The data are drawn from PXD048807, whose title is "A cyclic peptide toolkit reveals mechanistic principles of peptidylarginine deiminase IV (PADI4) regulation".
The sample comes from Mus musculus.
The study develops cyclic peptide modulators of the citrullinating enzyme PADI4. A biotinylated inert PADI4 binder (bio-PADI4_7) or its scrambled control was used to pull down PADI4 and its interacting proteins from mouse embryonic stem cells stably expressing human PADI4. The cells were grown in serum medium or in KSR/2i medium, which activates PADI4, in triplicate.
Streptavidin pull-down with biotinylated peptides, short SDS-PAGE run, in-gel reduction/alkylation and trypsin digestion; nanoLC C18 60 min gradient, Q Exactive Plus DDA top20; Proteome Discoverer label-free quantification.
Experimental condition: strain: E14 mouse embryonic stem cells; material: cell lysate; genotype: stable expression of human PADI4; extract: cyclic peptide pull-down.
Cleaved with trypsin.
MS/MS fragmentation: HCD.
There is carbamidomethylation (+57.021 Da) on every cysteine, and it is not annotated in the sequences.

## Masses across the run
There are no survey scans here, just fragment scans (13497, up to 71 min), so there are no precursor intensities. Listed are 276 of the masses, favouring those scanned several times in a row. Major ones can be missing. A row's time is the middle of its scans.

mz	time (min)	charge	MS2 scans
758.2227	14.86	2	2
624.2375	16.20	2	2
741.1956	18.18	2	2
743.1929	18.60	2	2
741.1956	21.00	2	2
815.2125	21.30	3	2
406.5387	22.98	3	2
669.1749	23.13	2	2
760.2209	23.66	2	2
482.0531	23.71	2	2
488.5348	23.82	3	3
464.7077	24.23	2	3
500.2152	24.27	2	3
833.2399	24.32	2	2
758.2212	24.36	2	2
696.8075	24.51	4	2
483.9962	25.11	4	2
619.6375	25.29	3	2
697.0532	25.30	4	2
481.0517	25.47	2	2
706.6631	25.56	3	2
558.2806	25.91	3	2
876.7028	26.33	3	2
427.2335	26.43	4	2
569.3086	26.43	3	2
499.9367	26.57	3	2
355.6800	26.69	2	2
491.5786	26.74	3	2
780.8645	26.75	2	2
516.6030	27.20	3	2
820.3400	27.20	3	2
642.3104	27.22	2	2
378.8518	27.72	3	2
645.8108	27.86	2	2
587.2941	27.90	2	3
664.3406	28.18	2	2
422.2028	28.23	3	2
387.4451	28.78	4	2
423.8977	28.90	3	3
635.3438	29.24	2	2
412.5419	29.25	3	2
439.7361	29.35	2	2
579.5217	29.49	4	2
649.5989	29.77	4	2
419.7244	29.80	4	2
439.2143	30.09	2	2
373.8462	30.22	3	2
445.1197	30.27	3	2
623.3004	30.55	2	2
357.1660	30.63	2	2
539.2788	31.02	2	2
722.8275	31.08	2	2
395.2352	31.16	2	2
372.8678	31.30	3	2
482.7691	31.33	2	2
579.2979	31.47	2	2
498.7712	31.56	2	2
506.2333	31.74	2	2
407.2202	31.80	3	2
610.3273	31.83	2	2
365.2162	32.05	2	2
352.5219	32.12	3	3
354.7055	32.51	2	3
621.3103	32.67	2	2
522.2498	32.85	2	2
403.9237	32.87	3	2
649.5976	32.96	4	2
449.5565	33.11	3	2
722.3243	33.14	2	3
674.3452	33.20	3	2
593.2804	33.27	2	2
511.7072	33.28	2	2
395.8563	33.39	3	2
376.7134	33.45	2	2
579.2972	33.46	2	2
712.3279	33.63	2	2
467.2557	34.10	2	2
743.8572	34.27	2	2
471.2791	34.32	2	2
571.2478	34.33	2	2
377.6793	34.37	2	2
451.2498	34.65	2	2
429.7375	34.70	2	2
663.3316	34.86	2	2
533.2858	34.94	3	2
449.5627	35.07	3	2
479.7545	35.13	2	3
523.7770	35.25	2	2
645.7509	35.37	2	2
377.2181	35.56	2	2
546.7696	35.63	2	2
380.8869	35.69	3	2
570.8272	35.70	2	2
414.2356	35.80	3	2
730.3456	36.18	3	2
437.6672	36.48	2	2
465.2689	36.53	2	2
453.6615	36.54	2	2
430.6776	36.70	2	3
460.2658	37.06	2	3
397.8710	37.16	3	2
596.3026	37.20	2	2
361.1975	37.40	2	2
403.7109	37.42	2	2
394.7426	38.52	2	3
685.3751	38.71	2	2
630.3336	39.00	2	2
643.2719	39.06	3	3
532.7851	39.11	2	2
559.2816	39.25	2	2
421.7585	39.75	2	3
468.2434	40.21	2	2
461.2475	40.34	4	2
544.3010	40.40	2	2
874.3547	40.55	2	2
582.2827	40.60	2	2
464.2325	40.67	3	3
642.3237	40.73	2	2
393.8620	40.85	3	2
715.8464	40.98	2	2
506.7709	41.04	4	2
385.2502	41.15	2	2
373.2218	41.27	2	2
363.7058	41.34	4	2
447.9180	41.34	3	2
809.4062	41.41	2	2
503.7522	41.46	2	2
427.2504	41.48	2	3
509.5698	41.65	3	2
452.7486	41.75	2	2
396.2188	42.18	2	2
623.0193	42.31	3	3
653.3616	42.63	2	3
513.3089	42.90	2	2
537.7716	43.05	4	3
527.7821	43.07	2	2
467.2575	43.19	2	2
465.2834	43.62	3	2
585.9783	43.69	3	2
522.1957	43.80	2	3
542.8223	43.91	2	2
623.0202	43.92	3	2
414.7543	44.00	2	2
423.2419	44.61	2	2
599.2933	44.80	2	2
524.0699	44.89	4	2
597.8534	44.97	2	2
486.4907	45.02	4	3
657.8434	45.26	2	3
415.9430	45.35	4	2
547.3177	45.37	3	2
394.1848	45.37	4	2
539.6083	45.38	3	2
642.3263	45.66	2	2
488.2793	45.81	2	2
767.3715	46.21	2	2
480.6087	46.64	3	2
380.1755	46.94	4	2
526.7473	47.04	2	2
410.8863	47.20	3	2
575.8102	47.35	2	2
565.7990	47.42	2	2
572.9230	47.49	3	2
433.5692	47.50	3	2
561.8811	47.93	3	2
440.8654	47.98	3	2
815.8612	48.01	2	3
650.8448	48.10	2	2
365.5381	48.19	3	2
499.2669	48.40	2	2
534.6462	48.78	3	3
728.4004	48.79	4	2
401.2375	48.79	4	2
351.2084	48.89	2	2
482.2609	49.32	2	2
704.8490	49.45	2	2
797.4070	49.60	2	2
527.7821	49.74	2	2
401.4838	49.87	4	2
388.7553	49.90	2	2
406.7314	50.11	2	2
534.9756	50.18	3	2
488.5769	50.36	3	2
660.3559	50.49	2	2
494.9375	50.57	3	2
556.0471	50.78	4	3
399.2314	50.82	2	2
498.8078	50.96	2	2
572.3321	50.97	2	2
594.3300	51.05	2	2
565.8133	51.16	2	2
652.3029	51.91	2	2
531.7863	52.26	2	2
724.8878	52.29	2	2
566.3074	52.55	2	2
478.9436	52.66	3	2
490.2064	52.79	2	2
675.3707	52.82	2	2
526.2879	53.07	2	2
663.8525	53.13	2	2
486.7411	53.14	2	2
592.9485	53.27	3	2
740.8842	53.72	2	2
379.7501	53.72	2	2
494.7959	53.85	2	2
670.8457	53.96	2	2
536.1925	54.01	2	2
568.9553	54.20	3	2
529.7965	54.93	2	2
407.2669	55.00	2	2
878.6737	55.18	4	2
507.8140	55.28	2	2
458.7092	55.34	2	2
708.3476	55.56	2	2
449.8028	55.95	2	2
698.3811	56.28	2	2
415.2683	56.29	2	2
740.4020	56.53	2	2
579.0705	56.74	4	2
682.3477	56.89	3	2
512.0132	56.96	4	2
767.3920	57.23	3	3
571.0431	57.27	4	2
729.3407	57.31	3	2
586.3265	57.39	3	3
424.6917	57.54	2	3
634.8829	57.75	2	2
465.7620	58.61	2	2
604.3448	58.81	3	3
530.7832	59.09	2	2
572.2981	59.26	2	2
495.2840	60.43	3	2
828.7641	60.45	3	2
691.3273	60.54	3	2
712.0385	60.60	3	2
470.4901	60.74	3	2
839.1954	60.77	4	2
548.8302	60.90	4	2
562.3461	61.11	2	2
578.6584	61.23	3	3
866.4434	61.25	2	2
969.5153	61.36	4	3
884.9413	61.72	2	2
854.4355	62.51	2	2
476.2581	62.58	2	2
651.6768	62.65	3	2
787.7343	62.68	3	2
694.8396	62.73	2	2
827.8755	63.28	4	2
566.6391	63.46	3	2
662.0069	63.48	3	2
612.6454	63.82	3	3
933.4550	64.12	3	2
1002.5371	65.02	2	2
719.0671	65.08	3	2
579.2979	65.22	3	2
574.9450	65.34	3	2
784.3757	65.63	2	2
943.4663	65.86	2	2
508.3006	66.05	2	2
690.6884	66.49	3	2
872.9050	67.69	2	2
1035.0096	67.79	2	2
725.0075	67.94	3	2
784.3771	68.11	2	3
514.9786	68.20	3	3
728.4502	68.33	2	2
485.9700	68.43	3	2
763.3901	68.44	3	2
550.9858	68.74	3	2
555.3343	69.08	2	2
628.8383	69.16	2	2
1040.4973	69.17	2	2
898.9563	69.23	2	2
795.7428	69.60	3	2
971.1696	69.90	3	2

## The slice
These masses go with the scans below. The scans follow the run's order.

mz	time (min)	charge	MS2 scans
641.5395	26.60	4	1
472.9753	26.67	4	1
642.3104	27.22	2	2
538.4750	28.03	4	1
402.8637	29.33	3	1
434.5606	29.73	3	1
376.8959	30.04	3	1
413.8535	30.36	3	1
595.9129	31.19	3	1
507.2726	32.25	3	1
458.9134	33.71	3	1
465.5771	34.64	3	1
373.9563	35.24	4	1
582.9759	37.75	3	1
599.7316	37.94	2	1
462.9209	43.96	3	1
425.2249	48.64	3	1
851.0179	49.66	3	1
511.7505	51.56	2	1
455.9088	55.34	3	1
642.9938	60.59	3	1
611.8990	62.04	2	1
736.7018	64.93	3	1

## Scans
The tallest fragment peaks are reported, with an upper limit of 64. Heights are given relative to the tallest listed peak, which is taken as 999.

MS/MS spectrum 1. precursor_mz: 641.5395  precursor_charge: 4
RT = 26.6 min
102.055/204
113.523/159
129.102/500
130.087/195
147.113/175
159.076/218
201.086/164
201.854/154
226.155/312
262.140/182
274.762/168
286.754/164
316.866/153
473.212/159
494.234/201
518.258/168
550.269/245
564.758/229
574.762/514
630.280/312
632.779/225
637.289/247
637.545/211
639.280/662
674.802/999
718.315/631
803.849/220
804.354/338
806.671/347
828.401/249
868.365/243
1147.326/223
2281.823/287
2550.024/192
Sequence: KPKEESEEGNSAESAAEERDQDK
Assignment confidence: 0.90
Interpreted peaks: immonium E 102.055; y1-H2O 129.102; y1-NH3 130.087; y1 147.113; int(SA) 159.076; int(AE) 201.086; b2 226.155; y2 262.140; b10++ 564.758; y10++ 574.762; y11-H2O++ 630.280; precursor-NH3++++ 637.289; precursor-NH3++++ M+1 637.545; y11++ 639.280; y12++ 674.802; y13++ 718.315; y15++ 803.849; y15++ M+1 804.354; b7 828.401; y16++ 868.365

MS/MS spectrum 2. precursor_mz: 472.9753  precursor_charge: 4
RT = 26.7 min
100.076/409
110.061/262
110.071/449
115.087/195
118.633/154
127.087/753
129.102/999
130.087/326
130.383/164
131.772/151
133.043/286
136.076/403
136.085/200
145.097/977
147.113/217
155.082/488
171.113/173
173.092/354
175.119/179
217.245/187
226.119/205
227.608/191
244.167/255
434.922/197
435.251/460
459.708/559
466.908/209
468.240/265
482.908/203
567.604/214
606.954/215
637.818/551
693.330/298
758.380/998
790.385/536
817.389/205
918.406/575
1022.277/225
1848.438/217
Sequence: ATANKENELCGDGERPK
Assignment confidence: 0.90
Interpreted peaks: y1-H2O 129.102; y1-NH3 130.087; immonium C(cam) 133.043; a2 145.097; y1 147.113; b2-H2O 155.082; b2 173.092; b3-H2O 226.119; y2 244.167; y8++ 459.708; y7 758.380; y8 918.406

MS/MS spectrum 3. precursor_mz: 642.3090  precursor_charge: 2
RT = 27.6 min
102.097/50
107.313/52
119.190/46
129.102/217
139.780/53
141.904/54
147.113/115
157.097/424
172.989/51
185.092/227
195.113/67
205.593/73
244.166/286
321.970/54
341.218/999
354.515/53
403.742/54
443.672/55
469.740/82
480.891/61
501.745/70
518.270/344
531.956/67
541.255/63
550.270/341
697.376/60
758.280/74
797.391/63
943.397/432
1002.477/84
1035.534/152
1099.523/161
Sequence: KGPSEDDVDPPK
Assignment confidence: 0.90
Interpreted peaks: y1-H2O 129.102; y1 147.113; y2 244.166; y3 341.218; b9 943.397

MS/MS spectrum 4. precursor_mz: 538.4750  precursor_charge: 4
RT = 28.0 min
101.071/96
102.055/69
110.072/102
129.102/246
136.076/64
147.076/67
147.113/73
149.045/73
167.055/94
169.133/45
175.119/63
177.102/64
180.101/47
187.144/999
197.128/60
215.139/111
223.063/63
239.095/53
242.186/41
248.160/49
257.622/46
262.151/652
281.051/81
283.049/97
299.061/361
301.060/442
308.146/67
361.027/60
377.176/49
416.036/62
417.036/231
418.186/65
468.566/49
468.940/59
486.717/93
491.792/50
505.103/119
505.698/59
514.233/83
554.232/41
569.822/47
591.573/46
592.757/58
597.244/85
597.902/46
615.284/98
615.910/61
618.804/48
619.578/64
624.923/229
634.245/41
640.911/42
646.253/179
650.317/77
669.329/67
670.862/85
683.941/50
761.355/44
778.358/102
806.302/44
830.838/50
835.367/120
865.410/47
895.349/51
Sequence: TLM[Oxidation]ECCRPDHGYTHDSR
Assignment confidence: 0.99
Interpreted peaks: immonium E 102.055; immonium H 110.072; immonium Y 136.076; y1 175.119; a2 187.144; b2-H2O 197.128; b2 215.139; y4++ 257.622; y2 262.151; y5++ 308.146; y3 377.176; y7++ 418.186; y8++ 486.717; y4 514.233; y13+++ 554.232; y10++ 592.757; y14+++ 597.244; y5 615.284; y15+++ 646.253; y16+++ 683.941; y6 778.358; y13++ 830.838; y7 835.367; y14++ 895.349

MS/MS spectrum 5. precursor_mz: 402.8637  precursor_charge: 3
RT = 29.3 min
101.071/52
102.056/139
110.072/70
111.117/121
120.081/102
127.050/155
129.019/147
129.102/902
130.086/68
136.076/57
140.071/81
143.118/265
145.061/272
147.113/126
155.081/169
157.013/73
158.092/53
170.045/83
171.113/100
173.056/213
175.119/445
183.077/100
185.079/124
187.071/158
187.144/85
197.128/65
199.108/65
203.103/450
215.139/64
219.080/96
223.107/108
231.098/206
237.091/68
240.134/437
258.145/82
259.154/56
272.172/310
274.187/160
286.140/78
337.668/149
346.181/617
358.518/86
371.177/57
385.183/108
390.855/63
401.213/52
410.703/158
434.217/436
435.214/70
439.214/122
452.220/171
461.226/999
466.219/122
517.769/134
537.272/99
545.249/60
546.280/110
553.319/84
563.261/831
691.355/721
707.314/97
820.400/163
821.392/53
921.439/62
Sequence: DGLTEKECVR
Assignment confidence: 0.99
Interpreted peaks: immonium E 102.056; int(GL-CO) 143.118; a2 145.061; y1-NH3 158.092; int(GL) 171.113; b2 173.056; y1 175.119; int(LT-CO) 187.144; int(LT-H2O) 197.128; int(TE-CO) 203.103; int(LT) 215.139; int(TE) 231.098; a3 258.145; y2 274.187; b3 286.140; y5-NH3++ 337.668; y5++ 346.181; y6++ 410.703; y3 434.217; y7-H2O++ 452.220; y7++ 461.226; y8++ 517.769; y9-H2O++ 537.272; y4-H2O 545.249; y9++ 546.280; y4 563.261; y5 691.355; y6 820.400; y7 921.439

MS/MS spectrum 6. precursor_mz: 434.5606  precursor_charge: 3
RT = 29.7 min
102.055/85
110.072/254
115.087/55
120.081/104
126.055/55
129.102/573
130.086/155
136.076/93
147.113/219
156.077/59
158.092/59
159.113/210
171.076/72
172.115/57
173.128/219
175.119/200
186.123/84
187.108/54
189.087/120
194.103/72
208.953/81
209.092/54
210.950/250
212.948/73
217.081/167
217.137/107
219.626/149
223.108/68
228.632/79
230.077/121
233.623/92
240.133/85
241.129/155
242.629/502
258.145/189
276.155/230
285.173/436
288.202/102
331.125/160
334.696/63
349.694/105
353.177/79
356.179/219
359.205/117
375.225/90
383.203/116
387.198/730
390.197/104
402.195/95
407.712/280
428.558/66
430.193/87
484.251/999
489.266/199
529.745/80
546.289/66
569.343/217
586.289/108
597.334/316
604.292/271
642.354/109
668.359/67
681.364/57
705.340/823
Sequence: TREPITDNVEK
Assignment confidence: 0.99
Interpreted peaks: immonium E 102.055; y1-H2O 129.102; y1-NH3 130.086; y1 147.113; int(TD-CO) 189.087; b3++ 194.103; int(TD) 217.081; int(DN) 230.077; b4-H2O++ 233.623; b2-NH3 241.129; b4++ 242.629; y2-H2O 258.145; y2 276.155; int(TDN) 331.125; b6++ 349.694; y6++ 353.177; a3 359.205; y3 375.225; int(REP) 383.203; b3 387.198; precursor-H2O+++ 428.558; int(TDNV) 430.193; b4 484.251; y4 489.266; a5 569.343; b5 597.334; y5 604.292; y6 705.340

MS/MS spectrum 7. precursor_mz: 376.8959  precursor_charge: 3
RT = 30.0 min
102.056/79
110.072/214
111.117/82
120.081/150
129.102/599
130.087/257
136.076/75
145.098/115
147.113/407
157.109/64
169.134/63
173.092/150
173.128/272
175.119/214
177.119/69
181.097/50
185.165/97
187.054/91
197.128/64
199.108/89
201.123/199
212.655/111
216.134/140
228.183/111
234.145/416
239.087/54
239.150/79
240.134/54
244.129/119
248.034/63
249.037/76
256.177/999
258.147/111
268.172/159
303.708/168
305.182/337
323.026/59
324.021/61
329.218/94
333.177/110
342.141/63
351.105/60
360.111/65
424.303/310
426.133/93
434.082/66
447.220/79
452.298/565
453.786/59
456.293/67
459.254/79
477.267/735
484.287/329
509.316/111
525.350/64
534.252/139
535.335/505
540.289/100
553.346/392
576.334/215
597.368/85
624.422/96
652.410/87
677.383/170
Sequence: RVPVTVTAASK
Assignment confidence: 0.99
Interpreted peaks: b2-NH3++ 120.081; y1-H2O 129.102; y1-NH3 130.087; int(TA-CO) 145.098; y1 147.113; int(VP-CO) 169.134; int(TA) 173.092; int(VT-CO) 173.128; b3++ 177.119; int(VP) 197.128; int(VT) 201.123; y2-H2O 216.134; a2 228.183; y2 234.145; b2-NH3 239.150; int(TAA) 244.129; b2 256.177; b5-H2O++ 268.172; y3 305.182; a4 424.303; b4 452.298; y5-H2O 459.254; y5 477.267; a5 525.350; b5-H2O 535.335; b5 553.346; y6 576.334; a6 624.422; b6 652.410; y7 677.383

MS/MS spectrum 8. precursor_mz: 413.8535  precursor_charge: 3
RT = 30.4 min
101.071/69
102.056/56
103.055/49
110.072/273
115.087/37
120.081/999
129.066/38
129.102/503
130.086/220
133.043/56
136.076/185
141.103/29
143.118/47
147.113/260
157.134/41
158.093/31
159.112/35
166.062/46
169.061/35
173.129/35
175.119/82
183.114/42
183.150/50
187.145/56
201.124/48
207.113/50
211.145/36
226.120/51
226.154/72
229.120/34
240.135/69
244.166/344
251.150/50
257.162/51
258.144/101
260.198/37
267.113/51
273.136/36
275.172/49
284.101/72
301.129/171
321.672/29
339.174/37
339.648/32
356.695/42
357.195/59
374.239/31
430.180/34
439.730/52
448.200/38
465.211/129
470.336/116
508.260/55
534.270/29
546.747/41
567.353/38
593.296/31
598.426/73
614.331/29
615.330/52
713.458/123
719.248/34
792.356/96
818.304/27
Sequence: FYHEECVQK
Assignment confidence: 0.99
Interpreted peaks: immonium Q 101.071; immonium E 102.056; immonium H 110.072; immonium F 120.081; y1-H2O 129.102; y1-NH3 130.086; immonium C(cam) 133.043; immonium Y 136.076; y1 147.113; y2-H2O 257.162; y2-NH3 258.144; int(YH-CO) 273.136; y2 275.172; int(YH) 301.129; y3 374.239; b3 448.200; y7++ 465.211; y4 534.270; y8++ 546.747; y6 792.356
Likely also present: IDKPILK [z=2] - b2 229.120; y2 260.198; y4 470.336; b5 567.353; y5 598.426; y6 713.458

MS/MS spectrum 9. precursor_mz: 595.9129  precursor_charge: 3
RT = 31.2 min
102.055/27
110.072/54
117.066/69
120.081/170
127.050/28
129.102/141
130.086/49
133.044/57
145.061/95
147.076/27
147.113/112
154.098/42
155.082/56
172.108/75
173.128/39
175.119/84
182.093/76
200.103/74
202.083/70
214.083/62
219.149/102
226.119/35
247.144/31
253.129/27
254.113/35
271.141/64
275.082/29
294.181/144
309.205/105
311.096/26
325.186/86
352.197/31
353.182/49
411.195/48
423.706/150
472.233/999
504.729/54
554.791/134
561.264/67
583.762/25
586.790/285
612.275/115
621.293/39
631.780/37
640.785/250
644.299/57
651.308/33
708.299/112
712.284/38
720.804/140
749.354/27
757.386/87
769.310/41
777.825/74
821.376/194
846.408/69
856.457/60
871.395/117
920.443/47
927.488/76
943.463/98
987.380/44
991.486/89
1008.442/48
Sequence: GSSNCGGGTHGYNNEFK
Assignment confidence: 0.99
Interpreted peaks: immonium E 102.055; immonium H 110.072; a2 117.066; immonium F 120.081; b2-H2O 127.050; y1-H2O 129.102; y1-NH3 130.086; immonium C(cam) 133.044; b2 145.061; y1 147.113; b3-H2O 214.083; int(CGG) 275.082; y2 294.181; y8++ 504.729; y10++ 583.762; y11++ 612.275; y12-H2O++ 631.780; y12++ 640.785; y5 651.308; y13-NH3++ 712.284; y13++ 720.804; y14-NH3++ 769.310; y14++ 777.825; y7 871.395; y8 1008.442

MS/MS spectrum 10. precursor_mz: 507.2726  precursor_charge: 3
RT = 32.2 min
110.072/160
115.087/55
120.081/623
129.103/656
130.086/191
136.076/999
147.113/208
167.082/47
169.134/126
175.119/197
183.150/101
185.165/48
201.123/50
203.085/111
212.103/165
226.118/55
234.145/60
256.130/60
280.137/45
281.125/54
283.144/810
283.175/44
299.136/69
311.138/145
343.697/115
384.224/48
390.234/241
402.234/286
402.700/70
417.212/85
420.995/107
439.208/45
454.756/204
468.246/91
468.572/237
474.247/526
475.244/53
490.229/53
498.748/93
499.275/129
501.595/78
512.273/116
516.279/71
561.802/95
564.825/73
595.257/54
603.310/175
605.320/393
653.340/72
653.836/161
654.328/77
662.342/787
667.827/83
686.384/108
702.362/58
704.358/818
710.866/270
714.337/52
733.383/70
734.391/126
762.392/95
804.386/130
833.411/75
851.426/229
Sequence: VPNSVDEHRLTPR
Assignment confidence: 0.99
Interpreted peaks: immonium H 110.072; a2 169.134; y1 175.119; int(PNS-H2O) 281.125; a3 283.175; int(PNS) 299.136; y6++ 390.234; y7++ 454.756; y12+++ 474.247; precursor-NH3+++ 501.595; y8++ 512.273; y9++ 561.802; y10++ 605.320; y11-H2O++ 653.340; y11-NH3++ 653.836; y11++ 662.342; y12-NH3++ 702.362; y12++ 710.866

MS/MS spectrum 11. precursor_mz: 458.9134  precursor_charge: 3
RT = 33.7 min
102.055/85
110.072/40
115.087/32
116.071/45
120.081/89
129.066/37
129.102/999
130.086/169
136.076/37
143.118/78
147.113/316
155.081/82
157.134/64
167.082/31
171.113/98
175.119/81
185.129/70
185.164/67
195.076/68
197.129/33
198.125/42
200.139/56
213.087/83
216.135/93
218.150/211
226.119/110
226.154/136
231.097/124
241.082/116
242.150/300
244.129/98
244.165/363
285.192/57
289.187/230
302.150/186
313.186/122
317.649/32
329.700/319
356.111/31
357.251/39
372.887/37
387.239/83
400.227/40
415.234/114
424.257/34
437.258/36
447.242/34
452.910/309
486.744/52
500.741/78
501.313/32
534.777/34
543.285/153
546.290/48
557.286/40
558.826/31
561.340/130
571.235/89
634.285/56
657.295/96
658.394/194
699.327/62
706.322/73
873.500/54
Sequence: EEDKSKPGFLPK
Assignment confidence: 0.99
Interpreted peaks: a1 102.055; immonium F 120.081; y1-H2O 129.102; y1-NH3 130.086; y1 147.113; y2-H2O 226.154; a2 231.097; b2-H2O 241.082; y2 244.165; int(PGF) 302.150; int(SKP) 313.186; y6++ 329.700; b3-H2O 356.111; y3 357.251; y10+++ 372.887; int(PGFL) 415.234; y8++ 437.258; precursor-H2O+++ 452.910; b9-H2O++ 500.741; y9++ 501.313; b10-H2O++ 557.286; y10++ 558.826; y5 561.340; b5-H2O 571.235; y6 658.394; b6-H2O 699.327

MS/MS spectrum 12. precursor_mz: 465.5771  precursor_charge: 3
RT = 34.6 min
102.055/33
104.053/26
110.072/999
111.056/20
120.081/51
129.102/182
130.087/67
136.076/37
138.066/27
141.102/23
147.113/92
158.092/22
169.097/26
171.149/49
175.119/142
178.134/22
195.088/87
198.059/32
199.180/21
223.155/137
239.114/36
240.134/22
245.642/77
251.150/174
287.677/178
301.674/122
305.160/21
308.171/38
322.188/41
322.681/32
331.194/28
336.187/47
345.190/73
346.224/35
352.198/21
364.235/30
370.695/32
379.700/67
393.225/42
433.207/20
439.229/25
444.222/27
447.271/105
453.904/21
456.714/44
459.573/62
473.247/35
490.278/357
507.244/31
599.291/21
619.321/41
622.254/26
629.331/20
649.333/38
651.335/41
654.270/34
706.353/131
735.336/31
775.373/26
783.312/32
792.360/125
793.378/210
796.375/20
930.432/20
Sequence: HLLTHSSEPAFR
Assignment confidence: 0.99
Interpreted peaks: immonium E 102.055; immonium H 110.072; immonium F 120.081; int(PA-CO) 141.102; y1-NH3 158.092; int(PA) 169.097; y1 175.119; a2 223.155; int(TH) 239.114; y4++ 245.642; b2 251.150; b5++ 301.674; y2-NH3 305.160; y2 322.188; b6-H2O++ 336.187; b6++ 345.190; b3-H2O 346.224; int(LTH) 352.198; b3 364.235; b7-H2O++ 379.700; y3 393.225; int(LTHS) 439.229; b8-H2O++ 444.222; b4-H2O 447.271; precursor-H2O+++ 459.573; y4-NH3 473.247; y4 490.278; y9-H2O++ 507.244; y5 619.321; y11++ 629.331; y6 706.353; y7-H2O 775.373; y7 793.378

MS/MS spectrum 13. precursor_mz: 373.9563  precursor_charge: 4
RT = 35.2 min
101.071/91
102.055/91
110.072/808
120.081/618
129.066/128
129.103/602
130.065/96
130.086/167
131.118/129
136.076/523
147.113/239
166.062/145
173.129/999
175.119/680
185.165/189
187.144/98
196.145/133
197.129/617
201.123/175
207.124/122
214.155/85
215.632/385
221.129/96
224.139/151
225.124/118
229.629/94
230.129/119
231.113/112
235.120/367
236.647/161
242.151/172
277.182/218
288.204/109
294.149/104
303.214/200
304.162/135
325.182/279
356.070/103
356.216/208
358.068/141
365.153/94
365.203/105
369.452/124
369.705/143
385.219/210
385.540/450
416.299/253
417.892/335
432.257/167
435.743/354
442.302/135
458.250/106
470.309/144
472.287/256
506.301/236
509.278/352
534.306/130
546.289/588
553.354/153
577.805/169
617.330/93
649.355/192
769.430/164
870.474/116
Sequence: QLPHFTSEHIKR
Assignment confidence: 0.99
Interpreted peaks: a1 101.071; immonium E 102.055; immonium H 110.072; immonium F 120.081; y1 175.119; int(PH-CO) 207.124; a2 214.155; b2-H2O 224.139; b2-NH3 225.124; b4-H2O++ 229.629; int(PH) 235.120; b2 242.151; y4++ 277.182; y2 303.214; precursor-H2O++++ 369.452; precursor-NH3++++ 369.705; y6++ 385.219; y9+++ 385.540; y3 416.299; y10+++ 417.892; y7++ 435.743; b4-H2O 458.250; y8++ 509.278; y4 553.354; y9++ 577.805; y10-H2O++ 617.330; y6 769.430; y7 870.474

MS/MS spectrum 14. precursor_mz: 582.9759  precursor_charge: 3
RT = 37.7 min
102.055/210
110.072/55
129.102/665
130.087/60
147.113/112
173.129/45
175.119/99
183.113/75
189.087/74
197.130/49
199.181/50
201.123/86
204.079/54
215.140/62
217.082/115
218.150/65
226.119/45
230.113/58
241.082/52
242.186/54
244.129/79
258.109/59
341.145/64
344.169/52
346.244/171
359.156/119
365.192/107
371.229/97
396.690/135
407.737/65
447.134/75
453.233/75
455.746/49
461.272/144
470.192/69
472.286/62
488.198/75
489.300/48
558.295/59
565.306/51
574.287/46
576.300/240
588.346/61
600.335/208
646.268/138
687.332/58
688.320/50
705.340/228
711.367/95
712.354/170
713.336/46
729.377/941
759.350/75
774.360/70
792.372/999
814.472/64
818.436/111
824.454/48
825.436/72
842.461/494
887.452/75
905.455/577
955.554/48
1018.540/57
Sequence: KLETQEILSEDDKAK
Assignment confidence: 0.99
Interpreted peaks: immonium E 102.055; y1-H2O 129.102; y1-NH3 130.087; y1 147.113; int(SE-CO) 189.087; y2-NH3 201.123; int(SE) 217.082; y2 218.150; int(TQ) 230.113; b2 242.186; int(DK) 244.129; int(QE) 258.109; int(ETQ-H2O) 341.145; y6-H2O++ 344.169; y3 346.244; int(ETQ) 359.156; b6++ 365.192; b3 371.229; y7++ 396.690; int(SEDD) 447.134; y8++ 453.233; y4 461.272; int(ETQE) 488.198; y5 576.300; b5 600.335; y6-H2O 687.332; y6-NH3 688.320; y6 705.340; b6-H2O 711.367; b6-NH3 712.354; b6 729.377; y7-H2O 774.360; y7 792.372; a7 814.472; b7-H2O 824.454; b7-NH3 825.436; b7 842.461; y8-H2O 887.452; y8 905.455; b8 955.554; y9 1018.540

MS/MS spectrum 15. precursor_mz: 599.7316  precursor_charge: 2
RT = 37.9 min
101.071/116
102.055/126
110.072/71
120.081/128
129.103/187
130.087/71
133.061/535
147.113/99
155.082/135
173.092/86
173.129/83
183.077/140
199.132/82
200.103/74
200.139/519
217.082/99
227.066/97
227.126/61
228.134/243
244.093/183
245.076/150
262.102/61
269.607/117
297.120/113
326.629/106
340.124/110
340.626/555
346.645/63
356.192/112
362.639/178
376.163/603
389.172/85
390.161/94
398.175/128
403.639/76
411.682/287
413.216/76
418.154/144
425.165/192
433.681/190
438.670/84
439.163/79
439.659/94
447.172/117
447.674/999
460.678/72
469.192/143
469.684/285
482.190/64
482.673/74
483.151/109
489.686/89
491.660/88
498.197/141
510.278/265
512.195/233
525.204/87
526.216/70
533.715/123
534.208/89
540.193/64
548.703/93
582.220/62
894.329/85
Sequence: unidentified

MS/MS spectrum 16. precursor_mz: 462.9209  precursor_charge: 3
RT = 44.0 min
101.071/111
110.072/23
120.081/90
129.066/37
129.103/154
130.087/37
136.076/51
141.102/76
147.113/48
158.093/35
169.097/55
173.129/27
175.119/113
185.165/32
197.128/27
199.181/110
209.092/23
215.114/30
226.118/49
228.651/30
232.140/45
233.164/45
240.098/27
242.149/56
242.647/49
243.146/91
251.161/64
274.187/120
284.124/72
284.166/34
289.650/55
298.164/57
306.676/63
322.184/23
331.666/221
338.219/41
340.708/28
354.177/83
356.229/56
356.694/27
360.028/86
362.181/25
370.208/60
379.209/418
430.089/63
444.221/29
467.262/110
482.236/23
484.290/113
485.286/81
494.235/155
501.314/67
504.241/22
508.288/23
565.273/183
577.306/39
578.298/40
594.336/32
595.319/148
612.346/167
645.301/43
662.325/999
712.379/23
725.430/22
Sequence: NKLQQLPADFGR
Assignment confidence: 0.99
Interpreted peaks: immonium Q 101.071; immonium F 120.081; int(PA-CO) 141.102; y1-NH3 158.093; int(PA) 169.097; y1 175.119; y2-NH3 215.114; b2-NH3 226.118; y2 232.140; int(LQ) 242.149; b4++ 242.647; b2 243.146; int(PAD) 284.124; b5-NH3++ 298.164; b5++ 306.676; y6++ 331.666; b3-H2O 338.219; b3 356.229; y3-NH3 362.181; int(LQQ) 370.208; y3 379.209; b4-NH3 467.262; b4 484.290; y4 494.235; y5 565.273; b5-H2O 594.336; b5-NH3 595.319; b5 612.346; y6-NH3 645.301; y6 662.325; b6 725.430

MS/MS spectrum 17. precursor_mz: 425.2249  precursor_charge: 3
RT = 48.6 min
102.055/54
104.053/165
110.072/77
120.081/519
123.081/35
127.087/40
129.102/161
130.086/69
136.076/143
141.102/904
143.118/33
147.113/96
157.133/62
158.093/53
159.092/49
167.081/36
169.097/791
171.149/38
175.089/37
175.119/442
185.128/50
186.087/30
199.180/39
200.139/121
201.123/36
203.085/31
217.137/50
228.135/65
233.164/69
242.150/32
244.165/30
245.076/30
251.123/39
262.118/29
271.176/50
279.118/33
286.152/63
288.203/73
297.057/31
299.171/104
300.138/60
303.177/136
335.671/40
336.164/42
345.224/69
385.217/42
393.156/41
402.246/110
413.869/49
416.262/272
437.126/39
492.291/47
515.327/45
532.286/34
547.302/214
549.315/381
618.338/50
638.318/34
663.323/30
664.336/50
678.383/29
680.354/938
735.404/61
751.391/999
Sequence: LANIDEAMLQR
Assignment confidence: 0.99
Interpreted peaks: immonium E 102.055; immonium M 104.053; a2 157.133; y1-NH3 158.093; y1 175.119; b2 185.128; a3 271.176; y2-NH3 286.152; b3 299.171; y2 303.177; y3 416.262; y4 547.302; y5 618.338; b6-H2O 638.318

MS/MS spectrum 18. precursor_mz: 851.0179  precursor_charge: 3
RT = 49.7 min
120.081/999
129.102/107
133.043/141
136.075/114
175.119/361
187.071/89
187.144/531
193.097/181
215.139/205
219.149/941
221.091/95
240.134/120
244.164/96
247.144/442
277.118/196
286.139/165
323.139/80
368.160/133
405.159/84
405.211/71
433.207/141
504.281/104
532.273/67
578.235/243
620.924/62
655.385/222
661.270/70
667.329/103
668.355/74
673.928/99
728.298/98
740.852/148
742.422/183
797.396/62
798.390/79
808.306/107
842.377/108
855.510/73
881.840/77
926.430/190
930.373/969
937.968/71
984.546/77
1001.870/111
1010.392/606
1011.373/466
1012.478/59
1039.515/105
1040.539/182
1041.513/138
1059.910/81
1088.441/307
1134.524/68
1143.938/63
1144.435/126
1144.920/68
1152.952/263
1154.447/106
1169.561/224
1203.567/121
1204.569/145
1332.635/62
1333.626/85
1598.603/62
Sequence: FVEGVCPFCGYEEARGDQCDR
Assignment confidence: 0.99
Interpreted peaks: immonium F 120.081; immonium C(cam) 133.043; immonium Y 136.075; y1 175.119; int(EG) 187.071; int(GY-CO) 193.097; a2 219.149; int(GY) 221.091; b2 247.144; int(VEG) 286.139; int(CPF) 405.159; a4 405.211; b4 433.207; a5 504.281; b5 532.273; y4 578.235; y12++ 728.298; y13++ 808.306; y14++ 881.840; y15++ 930.373; y16-NH3++ 1001.870; y16++ 1010.392; y17++ 1059.910; y18++ 1088.441; y19-H2O++ 1143.938; y19-NH3++ 1144.435; y19++ 1152.952; y13-NH3 1598.603

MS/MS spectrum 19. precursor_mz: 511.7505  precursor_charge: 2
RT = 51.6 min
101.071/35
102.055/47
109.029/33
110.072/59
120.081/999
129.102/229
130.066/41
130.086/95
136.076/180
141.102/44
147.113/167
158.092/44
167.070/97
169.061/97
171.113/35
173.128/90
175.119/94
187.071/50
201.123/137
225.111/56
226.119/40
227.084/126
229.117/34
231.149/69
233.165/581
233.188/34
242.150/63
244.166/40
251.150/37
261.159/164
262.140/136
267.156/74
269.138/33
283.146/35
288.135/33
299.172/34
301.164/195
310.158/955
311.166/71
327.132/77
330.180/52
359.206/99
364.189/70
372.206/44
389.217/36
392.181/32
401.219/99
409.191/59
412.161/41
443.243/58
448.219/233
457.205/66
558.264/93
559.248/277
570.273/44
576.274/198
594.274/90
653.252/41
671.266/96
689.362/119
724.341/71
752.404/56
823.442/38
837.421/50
Sequence: EGFIQWDK
Assignment confidence: 0.99
Interpreted peaks: immonium Q 101.071; a1 102.055; immonium F 120.081; y1-H2O 129.102; y1-NH3 130.086; y1 147.113; b2-H2O 169.061; b2 187.071; y2 262.140; int(FIQ) 389.217; y3 448.219; y4-H2O 558.264; y4-NH3 559.248; y4 576.274; y5 689.362

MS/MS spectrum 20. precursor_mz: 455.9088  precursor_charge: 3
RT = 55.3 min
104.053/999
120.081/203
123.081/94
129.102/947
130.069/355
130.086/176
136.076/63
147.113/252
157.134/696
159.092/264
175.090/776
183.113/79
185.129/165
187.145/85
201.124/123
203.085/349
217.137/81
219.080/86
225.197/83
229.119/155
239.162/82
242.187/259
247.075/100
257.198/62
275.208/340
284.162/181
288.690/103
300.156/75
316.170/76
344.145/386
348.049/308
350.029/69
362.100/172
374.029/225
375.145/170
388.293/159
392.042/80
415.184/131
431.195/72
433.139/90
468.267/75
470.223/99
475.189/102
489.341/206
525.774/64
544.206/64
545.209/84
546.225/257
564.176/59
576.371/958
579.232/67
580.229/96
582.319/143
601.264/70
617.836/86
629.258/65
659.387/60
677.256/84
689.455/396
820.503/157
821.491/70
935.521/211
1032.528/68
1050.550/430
Sequence: MALDDMISTLKK
Assignment confidence: 0.99
Interpreted peaks: immonium M 104.053; y1-H2O 129.102; y1-NH3 130.086; y1 147.113; int(AL-CO) 157.134; a2 175.090; int(IS-H2O) 183.113; int(AL) 185.129; int(IS) 201.124; b2 203.085; int(DM-CO) 219.080; int(LD) 229.119; int(LK) 242.187; int(DM) 247.075; y2-H2O 257.198; y2 275.208; y5++ 288.690; int(ALD) 300.156; b3 316.170; int(LDD) 344.145; int(DDM) 362.100; y3 388.293; int(ALDD) 415.184; b4 431.195; y8++ 468.267; int(LDDM) 475.189; y4 489.341; y9++ 525.774; b5 546.225; y5 576.371; y10++ 582.319; y11++ 617.836; b6 677.256; y6 689.455; y7 820.503; y8 935.521; y9-H2O 1032.528; y9 1050.550

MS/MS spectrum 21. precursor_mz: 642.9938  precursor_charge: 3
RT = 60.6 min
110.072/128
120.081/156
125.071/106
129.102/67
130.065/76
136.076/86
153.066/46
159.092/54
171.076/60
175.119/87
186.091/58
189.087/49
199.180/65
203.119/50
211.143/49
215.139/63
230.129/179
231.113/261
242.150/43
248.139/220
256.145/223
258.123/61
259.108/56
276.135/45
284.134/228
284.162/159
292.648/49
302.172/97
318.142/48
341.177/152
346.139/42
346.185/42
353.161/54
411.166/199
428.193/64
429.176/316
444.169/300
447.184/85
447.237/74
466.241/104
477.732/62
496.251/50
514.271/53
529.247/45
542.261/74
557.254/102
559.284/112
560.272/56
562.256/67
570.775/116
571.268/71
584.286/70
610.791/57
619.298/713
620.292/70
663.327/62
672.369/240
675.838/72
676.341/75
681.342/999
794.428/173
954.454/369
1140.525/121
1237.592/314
Sequence: QFSTLIPWCLPHTGNR
Assignment confidence: 0.99
Interpreted peaks: immonium H 110.072; immonium F 120.081; immonium W 159.092; int(ST-H2O) 171.076; y1 175.119; int(ST) 189.087; int(IP) 211.143; int(TL) 215.139; a2 248.139; b2-H2O 258.123; b2-NH3 259.108; b2 276.135; y5-NH3++ 284.134; int(STL-H2O) 284.162; y5++ 292.648; int(STL) 302.172; y6++ 341.177; b3-NH3 346.139; y3 346.185; int(PWC) 444.169; b4-NH3 447.184; y4 447.237; y8++ 477.732; int(IPWC) 557.254; b5-H2O 559.284; b5-NH3 560.272; y9-NH3++ 562.256; y9++ 570.775; y5 584.286; y10-NH3++ 610.791; y10++ 619.298; y6-H2O 663.327; b6-H2O 672.369; y11++ 675.838; y11++ M+1 676.341; y6 681.342; y7 794.428; y8 954.454; y9 1140.525; y10 1237.592

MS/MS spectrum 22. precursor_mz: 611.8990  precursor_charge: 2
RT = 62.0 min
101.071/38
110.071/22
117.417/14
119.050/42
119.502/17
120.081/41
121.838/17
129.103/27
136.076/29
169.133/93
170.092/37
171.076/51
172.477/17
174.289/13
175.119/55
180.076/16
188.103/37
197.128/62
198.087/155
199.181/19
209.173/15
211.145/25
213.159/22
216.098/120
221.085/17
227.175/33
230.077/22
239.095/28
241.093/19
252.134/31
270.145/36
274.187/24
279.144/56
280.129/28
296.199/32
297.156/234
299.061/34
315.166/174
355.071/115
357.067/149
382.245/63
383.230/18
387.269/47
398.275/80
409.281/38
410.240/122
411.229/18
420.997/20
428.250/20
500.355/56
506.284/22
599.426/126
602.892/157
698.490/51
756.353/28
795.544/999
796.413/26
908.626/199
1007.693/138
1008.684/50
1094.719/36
Sequence: QSVLPVVILVR
Assignment confidence: 0.99
Interpreted peaks: a1 101.071; int(PV-CO) 169.133; y1 175.119; a2 188.103; int(PV) 197.128; b2-H2O 198.087; int(IL-CO) 199.181; int(LP) 211.145; int(VL) 213.159; b2 216.098; int(IL) 227.175; y2 274.187; b3-H2O 297.156; b3 315.166; y3 387.269; y7++ 398.275; int(VLPV) 409.281; b4-H2O 410.240; b4 428.250; y4 500.355; y5 599.426; precursor-H2O++ 602.892; y6 698.490; y7 795.544; y8 908.626; y9 1007.693; y10 1094.719

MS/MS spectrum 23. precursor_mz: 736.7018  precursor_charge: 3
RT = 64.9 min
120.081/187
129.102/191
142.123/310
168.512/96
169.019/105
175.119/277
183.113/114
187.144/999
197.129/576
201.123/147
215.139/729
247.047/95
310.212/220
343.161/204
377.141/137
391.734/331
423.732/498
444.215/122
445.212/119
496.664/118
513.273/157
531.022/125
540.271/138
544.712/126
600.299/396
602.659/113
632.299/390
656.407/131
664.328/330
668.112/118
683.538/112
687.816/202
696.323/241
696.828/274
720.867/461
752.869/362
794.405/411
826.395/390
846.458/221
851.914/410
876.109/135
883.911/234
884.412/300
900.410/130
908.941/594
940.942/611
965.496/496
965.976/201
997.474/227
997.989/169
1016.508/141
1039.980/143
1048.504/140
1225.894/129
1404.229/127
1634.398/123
Sequence: ITLNDFLQGMNDIRPSAM[Oxidation]R
Assignment confidence: 0.98
Interpreted peaks: immonium F 120.081; y1 175.119; a2 187.144; b2-H2O 197.129; b2 215.139; b3-H2O 310.212; int(LND) 343.161; int(NDF) 377.141; y7-CH4SO++ 391.734; y7++ 423.732; y5-CH4SO 513.273; b5-NH3 540.271; y11-CH4SO++ 600.299; y11++ 632.299; y12-CH4SO++ 664.328; y12-NH3++ 687.816; y12++ 696.323; y12++ M+1 696.828; y13-CH4SO++ 720.867; y13++ 752.869; y14-CH4SO++ 794.405; y14++ 826.395; y7 846.458; y15-CH4SO++ 851.914; y15++ 883.911; y15++ M+1 884.412; y16-CH4SO++ 908.941; y16++ 940.942; y17++ 997.474

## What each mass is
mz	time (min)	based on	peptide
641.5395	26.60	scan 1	KPKEESEEGNSAESAAEERDQDK
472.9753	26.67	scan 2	ATANKENELCGDGERPK
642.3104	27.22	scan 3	KGPSEDDVDPPK
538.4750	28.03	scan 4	TLM[Oxidation]ECCRPDHGYTHDSR
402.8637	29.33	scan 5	DGLTEKECVR
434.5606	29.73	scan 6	TREPITDNVEK
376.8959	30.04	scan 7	RVPVTVTAASK
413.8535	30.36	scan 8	FYHEECVQK
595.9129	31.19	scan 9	GSSNCGGGTHGYNNEFK
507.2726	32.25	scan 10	VPNSVDEHRLTPR
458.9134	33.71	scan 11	EEDKSKPGFLPK
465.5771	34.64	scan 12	HLLTHSSEPAFR
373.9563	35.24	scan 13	QLPHFTSEHIKR
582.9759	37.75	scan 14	KLETQEILSEDDKAK
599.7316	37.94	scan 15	unlabelled
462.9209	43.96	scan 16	NKLQQLPADFGR
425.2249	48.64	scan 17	LANIDEAMLQR
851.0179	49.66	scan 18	FVEGVCPFCGYEEARGDQCDR
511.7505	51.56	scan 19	EGFIQWDK
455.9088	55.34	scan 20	MALDDMISTLKK
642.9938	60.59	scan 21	QFSTLIPWCLPHTGNR
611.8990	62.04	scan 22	QSVLPVVILVR
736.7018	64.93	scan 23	ITLNDFLQGMNDIRPSAM[Oxidation]R